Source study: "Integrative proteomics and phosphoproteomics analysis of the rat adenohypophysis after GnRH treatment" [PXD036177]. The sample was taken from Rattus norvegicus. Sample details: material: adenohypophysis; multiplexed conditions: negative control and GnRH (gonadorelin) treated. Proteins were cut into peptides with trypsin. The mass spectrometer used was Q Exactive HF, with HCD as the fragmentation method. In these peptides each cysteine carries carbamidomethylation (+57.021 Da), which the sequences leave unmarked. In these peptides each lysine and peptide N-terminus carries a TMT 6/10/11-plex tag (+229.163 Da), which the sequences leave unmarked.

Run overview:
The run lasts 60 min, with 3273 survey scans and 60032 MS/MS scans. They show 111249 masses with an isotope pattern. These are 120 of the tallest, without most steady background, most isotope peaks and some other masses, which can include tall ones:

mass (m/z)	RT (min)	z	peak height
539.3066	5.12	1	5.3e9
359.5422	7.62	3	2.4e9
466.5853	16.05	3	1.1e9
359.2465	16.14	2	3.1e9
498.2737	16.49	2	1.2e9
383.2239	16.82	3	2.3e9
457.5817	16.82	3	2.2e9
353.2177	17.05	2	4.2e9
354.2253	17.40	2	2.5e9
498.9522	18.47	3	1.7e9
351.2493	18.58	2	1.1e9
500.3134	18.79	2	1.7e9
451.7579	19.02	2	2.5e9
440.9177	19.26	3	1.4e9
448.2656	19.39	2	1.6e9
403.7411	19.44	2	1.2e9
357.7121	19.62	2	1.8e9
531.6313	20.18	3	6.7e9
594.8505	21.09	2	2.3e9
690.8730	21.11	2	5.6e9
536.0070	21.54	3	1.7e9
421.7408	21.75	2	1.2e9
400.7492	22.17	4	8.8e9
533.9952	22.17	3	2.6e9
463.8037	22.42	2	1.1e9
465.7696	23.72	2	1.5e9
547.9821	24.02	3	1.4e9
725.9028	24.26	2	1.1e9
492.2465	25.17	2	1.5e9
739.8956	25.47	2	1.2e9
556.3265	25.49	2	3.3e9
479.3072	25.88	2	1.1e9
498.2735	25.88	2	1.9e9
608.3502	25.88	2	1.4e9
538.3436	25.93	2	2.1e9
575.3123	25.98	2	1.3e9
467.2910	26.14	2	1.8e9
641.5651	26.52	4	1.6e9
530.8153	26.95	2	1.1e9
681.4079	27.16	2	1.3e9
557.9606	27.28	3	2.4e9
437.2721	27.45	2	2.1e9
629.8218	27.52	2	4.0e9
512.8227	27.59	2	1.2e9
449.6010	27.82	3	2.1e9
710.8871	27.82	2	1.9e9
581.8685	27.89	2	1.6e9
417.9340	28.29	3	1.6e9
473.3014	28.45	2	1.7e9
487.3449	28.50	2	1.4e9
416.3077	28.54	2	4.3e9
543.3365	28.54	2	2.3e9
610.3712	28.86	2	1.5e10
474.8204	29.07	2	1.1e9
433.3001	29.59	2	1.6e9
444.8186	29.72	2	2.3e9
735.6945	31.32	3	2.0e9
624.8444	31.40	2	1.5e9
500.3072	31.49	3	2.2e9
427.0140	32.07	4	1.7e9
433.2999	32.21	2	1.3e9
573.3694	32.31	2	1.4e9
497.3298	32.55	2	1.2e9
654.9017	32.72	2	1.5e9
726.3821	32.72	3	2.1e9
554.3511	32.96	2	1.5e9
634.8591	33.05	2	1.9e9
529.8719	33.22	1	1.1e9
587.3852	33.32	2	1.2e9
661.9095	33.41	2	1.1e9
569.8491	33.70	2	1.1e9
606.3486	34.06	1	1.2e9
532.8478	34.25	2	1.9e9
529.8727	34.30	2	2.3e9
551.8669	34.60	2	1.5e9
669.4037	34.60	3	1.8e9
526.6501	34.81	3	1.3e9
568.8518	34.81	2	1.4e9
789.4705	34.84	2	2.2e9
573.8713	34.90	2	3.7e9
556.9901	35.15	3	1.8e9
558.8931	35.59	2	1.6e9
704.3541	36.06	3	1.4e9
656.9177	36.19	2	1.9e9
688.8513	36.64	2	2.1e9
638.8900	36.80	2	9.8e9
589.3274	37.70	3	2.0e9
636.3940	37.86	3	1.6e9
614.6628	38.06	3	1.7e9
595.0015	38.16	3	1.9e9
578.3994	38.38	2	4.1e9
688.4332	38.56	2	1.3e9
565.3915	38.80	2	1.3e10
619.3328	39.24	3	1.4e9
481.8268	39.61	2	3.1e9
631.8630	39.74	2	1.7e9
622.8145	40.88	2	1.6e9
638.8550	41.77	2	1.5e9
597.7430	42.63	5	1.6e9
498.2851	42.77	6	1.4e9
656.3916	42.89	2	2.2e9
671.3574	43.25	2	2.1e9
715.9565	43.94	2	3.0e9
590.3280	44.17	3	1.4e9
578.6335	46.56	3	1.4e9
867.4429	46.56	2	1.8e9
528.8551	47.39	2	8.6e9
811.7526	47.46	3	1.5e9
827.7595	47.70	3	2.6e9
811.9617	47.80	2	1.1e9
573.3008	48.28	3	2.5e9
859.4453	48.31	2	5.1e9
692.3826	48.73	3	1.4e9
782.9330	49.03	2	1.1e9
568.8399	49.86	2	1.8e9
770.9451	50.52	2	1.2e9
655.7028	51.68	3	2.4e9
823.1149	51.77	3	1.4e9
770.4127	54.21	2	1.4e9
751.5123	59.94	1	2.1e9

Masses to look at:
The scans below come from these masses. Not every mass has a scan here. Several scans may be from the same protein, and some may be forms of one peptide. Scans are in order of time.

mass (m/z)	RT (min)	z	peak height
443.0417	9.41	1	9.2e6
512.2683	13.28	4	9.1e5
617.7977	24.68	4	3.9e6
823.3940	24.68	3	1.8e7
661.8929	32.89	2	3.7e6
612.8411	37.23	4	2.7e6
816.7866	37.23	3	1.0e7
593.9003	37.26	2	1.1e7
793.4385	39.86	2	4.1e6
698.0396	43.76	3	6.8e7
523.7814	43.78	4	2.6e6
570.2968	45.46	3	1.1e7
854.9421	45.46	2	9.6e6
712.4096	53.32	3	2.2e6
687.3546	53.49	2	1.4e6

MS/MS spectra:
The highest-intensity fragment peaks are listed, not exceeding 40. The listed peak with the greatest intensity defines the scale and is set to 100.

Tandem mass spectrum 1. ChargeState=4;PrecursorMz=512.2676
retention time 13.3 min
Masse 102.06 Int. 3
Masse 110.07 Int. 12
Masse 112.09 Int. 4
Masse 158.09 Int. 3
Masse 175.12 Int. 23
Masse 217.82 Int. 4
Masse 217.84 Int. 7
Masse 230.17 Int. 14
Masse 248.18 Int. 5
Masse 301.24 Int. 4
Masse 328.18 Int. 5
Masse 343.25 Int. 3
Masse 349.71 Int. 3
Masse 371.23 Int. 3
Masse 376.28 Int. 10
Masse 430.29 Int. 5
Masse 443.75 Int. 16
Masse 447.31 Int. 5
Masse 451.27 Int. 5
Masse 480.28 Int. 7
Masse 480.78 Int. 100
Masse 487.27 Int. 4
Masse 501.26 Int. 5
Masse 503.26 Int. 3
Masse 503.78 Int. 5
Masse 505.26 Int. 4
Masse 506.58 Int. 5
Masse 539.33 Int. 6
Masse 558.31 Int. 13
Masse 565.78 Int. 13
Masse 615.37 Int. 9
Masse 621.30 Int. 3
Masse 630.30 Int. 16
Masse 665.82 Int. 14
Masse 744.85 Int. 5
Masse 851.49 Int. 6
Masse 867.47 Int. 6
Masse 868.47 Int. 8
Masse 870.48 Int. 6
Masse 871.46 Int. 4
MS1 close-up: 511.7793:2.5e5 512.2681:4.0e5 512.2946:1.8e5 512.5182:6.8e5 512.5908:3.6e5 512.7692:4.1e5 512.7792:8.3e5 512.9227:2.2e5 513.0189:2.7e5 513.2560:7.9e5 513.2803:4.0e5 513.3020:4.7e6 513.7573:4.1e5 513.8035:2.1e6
What it could be:
#1 LSQGTAEEDHGCRK, probability 99%
Marked peaks: 376.28 [y1] | 443.75 [y5^2] | 501.26 [y6^2] | 565.78 [y7^2] | 630.30 [y8^2] | 665.82 [y9^2] | 744.85 [y11^2] | 343.25 [b1] | 430.29 [b2] | 615.37 [b4] | 621.30 [y8-18^2] | 102.06 [imm(E)] | 110.07 [imm(H)] | 112.09 [imm(R-17)] | 230.17 [whole tag]

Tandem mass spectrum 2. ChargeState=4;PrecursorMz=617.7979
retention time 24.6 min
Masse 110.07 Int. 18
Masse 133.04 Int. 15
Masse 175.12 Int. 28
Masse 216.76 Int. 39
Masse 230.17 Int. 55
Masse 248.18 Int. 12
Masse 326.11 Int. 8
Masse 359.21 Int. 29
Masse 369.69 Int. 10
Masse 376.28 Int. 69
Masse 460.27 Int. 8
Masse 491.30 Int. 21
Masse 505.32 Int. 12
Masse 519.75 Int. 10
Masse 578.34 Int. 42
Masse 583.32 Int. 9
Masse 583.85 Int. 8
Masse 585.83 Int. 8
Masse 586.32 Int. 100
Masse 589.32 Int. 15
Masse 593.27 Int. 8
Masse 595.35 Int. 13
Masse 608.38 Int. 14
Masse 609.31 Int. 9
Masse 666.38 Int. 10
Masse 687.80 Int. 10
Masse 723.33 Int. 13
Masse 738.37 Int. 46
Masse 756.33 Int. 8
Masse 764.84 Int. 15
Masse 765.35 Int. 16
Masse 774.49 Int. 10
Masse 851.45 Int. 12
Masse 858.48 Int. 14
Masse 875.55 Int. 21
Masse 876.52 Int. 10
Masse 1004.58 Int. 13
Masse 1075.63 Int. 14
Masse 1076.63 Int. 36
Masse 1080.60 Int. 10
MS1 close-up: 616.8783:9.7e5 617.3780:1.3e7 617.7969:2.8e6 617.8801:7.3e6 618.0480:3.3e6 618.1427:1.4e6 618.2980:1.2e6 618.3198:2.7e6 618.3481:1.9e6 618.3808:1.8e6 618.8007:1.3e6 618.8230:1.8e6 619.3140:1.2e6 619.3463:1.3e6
What it could be:
#1 HLDACETM[Oxidation]GNATAICSDK, probability 99%
Marked peaks: 376.28 [y1] | 491.30 [y2] | 578.34 [y3] | 738.37 [y4] | 369.69 [y4^2] | 851.45 [y5] | 666.38 [b4] | 687.80 [b10^2] | 723.33 [b11^2] | 519.75 [b7-18^2] | 593.27 [b8-18^2] | 764.84 [b12-18^2] | 110.07 [imm(H)] | 133.04 [imm(C(cam))] | 230.17 [whole tag] | 765.35 [b12-18^2+i]

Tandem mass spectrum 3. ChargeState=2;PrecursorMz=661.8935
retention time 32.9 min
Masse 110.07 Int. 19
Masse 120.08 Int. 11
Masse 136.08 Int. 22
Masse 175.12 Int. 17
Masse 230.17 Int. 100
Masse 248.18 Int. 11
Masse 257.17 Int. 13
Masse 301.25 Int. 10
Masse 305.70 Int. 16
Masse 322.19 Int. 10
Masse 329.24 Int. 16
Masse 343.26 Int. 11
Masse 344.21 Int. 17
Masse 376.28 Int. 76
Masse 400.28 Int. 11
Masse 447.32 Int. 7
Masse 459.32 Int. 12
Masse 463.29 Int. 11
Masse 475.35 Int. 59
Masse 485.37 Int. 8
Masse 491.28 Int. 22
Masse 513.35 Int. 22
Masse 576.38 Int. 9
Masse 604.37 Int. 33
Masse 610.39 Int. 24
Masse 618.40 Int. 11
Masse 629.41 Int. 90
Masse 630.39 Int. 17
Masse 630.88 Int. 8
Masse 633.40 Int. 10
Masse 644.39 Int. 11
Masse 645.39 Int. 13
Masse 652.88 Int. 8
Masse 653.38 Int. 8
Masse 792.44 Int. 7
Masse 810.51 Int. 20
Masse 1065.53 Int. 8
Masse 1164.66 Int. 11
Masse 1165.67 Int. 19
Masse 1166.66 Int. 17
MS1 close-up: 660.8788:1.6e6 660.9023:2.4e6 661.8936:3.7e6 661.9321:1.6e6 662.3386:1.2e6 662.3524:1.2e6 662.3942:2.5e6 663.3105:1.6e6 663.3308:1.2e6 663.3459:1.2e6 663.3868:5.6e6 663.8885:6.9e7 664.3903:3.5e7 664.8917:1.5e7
What it could be: no peptide assigned

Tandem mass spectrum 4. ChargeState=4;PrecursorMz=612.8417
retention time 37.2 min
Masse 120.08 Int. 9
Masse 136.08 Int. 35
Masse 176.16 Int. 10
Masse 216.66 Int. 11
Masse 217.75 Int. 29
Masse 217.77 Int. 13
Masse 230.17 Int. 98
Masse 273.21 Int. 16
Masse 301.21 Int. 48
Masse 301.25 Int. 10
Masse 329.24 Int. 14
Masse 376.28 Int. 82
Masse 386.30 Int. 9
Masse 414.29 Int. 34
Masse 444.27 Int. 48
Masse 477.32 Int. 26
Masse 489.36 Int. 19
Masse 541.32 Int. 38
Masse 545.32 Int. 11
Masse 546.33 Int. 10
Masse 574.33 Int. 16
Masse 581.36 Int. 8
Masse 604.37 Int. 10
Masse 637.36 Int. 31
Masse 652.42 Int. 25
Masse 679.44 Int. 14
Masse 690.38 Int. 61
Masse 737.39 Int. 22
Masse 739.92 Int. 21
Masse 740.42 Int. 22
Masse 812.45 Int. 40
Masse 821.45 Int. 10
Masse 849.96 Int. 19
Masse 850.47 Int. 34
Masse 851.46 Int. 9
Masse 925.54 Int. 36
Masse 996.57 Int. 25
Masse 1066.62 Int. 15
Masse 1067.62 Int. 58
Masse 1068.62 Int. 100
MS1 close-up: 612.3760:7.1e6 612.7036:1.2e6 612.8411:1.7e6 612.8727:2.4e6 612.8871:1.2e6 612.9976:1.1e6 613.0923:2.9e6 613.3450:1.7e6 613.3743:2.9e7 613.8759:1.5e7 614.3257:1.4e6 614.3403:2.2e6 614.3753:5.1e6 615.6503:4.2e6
What it could be:
#1 KIQESYGDVYGICTK, probability 99%
Marked peaks: 376.28 [y1] | 477.32 [y2] | 637.36 [y3] | 690.38 [b8^2] | 739.92 [b9^2] | 821.45 [b10^2] | 849.96 [b11^2] | 812.45 [b10-18^2] | 136.08 [imm(Y)] | 230.17 [whole tag] | 740.42 [b9^2+i]

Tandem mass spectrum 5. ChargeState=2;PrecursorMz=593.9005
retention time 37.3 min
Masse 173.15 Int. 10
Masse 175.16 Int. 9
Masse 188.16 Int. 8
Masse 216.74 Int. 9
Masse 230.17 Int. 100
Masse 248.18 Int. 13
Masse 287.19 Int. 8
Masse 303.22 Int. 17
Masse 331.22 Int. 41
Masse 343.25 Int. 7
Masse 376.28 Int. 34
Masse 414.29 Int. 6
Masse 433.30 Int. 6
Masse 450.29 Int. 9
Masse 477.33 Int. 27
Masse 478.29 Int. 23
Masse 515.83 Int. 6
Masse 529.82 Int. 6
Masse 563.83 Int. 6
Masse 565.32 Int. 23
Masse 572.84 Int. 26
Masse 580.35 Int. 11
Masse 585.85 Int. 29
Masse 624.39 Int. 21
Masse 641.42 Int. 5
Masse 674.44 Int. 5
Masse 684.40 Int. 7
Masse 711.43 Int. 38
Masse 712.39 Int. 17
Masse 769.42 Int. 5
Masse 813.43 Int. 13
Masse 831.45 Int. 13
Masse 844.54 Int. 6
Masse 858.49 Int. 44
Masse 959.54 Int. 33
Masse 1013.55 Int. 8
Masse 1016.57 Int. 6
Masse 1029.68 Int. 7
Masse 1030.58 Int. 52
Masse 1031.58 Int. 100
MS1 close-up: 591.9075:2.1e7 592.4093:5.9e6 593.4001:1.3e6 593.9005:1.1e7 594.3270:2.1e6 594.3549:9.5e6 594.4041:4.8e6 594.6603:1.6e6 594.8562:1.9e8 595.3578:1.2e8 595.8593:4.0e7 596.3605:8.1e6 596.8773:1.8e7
What it could be:
#1 LAVQIGK, probability 90%
Marked peaks: 376.28 [y1] | 433.30 [y2] | 674.44 [y4] | 844.54 [y6] | 343.25 [b1] | 414.29 [b2] | 641.42 [b4] | 624.39 [b4-17] | 230.17 [whole tag]

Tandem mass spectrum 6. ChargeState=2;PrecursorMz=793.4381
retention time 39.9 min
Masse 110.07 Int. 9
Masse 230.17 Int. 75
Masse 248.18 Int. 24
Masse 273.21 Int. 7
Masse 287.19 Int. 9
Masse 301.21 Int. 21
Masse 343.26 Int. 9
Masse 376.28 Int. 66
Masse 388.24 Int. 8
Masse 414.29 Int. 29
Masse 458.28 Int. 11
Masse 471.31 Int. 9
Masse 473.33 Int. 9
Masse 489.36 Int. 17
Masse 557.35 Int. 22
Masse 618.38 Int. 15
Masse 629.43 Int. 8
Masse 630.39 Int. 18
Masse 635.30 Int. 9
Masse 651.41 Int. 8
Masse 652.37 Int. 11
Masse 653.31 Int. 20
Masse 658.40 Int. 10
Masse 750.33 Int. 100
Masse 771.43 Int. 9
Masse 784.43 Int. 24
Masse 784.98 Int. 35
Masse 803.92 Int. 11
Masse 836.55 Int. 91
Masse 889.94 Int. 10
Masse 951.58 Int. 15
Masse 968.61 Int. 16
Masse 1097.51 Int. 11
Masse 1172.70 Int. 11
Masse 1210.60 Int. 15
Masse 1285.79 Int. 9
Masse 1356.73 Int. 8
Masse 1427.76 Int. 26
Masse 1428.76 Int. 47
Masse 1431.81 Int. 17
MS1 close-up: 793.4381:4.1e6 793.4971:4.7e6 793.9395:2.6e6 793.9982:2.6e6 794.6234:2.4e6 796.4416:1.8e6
What it could be:
#1 GTSCN[Deamidated]SFLLK, probability 99%
Marked peaks: 376.28 [y1] | 489.36 [y2] | 836.55 [y5] | 951.58 [y6] | 287.19 [b1] | 388.24 [b2] | 635.30 [b4] | 750.33 [b5] | 1097.51 [b8] | 1210.60 [b9] | 784.43 [parent-18^2] | 230.17 [whole tag]

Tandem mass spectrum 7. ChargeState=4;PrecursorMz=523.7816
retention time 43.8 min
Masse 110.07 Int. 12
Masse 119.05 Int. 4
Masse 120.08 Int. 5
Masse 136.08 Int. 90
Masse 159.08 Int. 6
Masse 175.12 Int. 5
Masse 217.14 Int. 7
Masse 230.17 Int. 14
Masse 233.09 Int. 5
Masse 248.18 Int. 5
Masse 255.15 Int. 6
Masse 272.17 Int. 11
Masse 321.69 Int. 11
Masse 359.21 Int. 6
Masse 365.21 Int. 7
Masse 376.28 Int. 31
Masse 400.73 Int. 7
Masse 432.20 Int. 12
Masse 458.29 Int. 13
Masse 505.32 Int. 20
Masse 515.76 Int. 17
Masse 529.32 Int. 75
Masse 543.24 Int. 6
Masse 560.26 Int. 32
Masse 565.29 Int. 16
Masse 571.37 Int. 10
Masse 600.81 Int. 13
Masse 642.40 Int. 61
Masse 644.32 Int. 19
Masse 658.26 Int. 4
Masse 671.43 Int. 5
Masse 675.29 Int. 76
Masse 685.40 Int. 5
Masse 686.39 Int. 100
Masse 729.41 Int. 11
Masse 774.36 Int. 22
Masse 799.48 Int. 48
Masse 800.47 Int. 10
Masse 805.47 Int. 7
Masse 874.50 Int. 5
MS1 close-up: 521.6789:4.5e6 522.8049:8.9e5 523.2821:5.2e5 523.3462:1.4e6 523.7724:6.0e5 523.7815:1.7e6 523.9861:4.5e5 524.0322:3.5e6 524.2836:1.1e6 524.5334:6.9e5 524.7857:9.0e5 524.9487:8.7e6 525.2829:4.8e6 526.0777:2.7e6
What it could be:
#1 ALDIYSAVDDASHEK, probability 99%
Marked peaks: 376.28 [y1] | 505.32 [y2] | 321.69 [y3^2] | 729.41 [y4] | 365.21 [y4^2] | 400.73 [y5^2] | 515.76 [y7^2] | 565.29 [y8^2] | 600.81 [y9^2] | 644.32 [y10^2] | 529.32 [b3] | 642.40 [b4] | 805.47 [b5] | 159.08 [SA internal] | 110.07 [imm(H)] | 136.08 [imm(Y)] | 230.17 [whole tag]

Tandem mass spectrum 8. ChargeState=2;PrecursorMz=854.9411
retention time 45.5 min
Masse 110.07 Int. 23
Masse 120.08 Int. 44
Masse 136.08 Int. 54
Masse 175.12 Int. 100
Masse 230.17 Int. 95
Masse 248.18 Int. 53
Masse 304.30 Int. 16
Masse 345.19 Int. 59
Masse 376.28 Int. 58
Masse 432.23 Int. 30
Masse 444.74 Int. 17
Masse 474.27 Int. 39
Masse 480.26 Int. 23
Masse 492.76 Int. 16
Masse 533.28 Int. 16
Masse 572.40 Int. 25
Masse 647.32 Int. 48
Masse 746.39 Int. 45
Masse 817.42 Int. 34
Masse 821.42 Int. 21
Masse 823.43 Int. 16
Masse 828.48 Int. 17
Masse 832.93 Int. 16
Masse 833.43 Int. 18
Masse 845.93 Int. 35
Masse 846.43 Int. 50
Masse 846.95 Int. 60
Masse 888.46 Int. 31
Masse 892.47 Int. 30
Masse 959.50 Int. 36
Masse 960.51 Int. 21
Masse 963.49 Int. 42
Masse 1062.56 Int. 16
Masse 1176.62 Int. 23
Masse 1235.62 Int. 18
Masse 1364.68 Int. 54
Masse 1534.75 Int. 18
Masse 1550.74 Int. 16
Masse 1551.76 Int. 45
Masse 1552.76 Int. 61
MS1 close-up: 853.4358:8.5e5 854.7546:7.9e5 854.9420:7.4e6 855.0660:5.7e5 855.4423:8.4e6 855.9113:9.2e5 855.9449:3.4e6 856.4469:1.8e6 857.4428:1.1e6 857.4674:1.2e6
What it could be:
#1 DSTNVAAAFEEAVR, probability 99%
Marked peaks: 175.12 [y1] | 474.27 [y4] | 821.42 [y7] | 892.47 [y8] | 963.49 [y9] | 1062.56 [y10] | 1176.62 [y11] | 345.19 [b1] | 432.23 [b2] | 533.28 [b3] | 647.32 [b4] | 746.39 [b5] | 817.42 [b6] | 888.46 [b7] | 959.50 [b8] | 1235.62 [b10] | 1364.68 [b11] | 1534.75 [b13] | 845.93 [parent-18^2] | 846.43 [parent-17^2] | 120.08 [imm(F)] | 230.17 [whole tag]

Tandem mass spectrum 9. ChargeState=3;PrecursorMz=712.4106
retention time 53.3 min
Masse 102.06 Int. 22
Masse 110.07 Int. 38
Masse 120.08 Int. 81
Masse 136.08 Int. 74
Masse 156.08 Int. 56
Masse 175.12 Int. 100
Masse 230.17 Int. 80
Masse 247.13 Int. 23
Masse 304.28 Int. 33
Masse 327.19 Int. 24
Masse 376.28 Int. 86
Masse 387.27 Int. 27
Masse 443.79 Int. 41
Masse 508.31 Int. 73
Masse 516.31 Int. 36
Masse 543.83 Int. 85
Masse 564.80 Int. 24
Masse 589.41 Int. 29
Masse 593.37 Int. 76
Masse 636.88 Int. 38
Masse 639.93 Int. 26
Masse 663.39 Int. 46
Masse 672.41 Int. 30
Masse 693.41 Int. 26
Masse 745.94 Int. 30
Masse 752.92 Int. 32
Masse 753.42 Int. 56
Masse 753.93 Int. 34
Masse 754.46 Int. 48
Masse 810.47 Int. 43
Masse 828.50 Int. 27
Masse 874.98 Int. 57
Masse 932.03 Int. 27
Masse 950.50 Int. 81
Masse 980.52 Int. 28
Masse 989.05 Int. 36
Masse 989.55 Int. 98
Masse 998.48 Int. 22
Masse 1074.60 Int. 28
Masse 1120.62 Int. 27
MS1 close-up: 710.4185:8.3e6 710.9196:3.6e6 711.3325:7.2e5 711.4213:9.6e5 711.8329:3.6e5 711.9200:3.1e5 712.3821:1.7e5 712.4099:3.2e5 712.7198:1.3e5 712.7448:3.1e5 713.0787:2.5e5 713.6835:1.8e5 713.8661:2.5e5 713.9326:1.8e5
What it could be:
#1 GKIEEAVSAFEELVR, probability 99%
Marked peaks: 175.12 [y1] | 387.27 [y3] | 516.31 [y4] | 950.50 [y8] | 443.79 [b4^2] | 508.31 [b5^2] | 543.83 [b6^2] | 593.37 [b7^2] | 636.88 [b8^2] | 672.41 [b9^2] | 745.94 [b10^2] | 810.47 [b11^2] | 874.98 [b12^2] | 663.39 [b9-18^2] | 102.06 [imm(E)] | 120.08 [imm(F)] | 230.17 [whole tag]

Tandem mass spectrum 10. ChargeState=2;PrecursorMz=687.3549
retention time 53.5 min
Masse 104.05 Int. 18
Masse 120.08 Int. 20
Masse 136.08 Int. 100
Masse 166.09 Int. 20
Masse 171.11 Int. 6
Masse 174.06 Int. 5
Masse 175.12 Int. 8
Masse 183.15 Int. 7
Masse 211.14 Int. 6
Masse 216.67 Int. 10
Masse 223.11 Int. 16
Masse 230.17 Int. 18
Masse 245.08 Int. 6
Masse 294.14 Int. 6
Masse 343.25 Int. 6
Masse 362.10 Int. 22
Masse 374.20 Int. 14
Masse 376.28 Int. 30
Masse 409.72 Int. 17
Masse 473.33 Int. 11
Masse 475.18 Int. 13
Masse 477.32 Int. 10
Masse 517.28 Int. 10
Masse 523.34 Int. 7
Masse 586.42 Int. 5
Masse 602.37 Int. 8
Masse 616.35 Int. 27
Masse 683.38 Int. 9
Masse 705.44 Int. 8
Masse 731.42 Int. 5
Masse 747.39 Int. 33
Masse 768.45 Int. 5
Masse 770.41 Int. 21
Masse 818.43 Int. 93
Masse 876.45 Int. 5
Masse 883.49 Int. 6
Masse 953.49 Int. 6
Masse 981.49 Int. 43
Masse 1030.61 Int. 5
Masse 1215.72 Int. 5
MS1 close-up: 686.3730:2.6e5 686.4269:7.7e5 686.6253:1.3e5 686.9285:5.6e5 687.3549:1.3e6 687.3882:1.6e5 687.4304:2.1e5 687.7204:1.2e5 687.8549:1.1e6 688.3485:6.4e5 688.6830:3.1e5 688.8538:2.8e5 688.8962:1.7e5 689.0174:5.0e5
What it could be:
#1 ATDVMAYVAGF, probability 99%
Marked peaks: 166.09 [y1] | 223.11 [y2] | 294.14 [y3] | 517.28 [b3] | 616.35 [b4] | 747.39 [b5] | 818.43 [b6] | 981.49 [b7] | 953.49 [a7] | 171.11 [VA internal] | 104.05 [imm(M)] | 120.08 [imm(F)] | 136.08 [imm(Y)] | 230.17 [whole tag]

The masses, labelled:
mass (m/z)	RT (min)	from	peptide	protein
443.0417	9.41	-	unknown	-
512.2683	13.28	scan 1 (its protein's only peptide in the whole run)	LSQGTAEEDHGCRK	Mrc2 (rests on one peptide)
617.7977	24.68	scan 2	HLDACETM[Oxidation]GNATAICSDK	Atp2b1 (or a close relative)
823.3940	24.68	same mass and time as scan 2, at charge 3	HLDACETM[Oxidation]GNATAICSDK	Atp2b1 (or a close relative)
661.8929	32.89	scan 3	unknown	-
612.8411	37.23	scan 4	KIQESYGDVYGICTK	Atp2b1
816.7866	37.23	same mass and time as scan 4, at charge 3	KIQESYGDVYGICTK	Atp2b1
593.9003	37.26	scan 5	LAVQIGK	Atp2b1 (or a close relative)
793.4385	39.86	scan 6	GTSCN[Deamidated]SFLLK	Cartpt
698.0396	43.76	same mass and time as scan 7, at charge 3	ALDIYSAVDDASHEK	Cartpt
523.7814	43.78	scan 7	ALDIYSAVDDASHEK	Cartpt
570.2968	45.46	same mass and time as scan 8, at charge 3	DSTNVAAAFEEAVR	Rab9a
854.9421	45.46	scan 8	DSTNVAAAFEEAVR	Rab9a
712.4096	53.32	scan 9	GKIEEAVSAFEELVR	Asph
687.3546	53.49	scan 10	ATDVMAYVAGF	Fahd2a

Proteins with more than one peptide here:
- Scans 2, 4 and 5: 3 peptides of Plasma membrane calcium-transporting ATPase 1 (Atp2b1, P11505). These scans cover residues 48-62, 369-375 and 459-476 of its 1220 residues. 2 of the peptides could also come from a close relative.
- Scans 6 and 7: 2 peptides of Cocaine- and amphetamine-regulated transcript protein (Cartpt, P49192). These scans cover residues 37-51 and 118-127 of its 129 residues.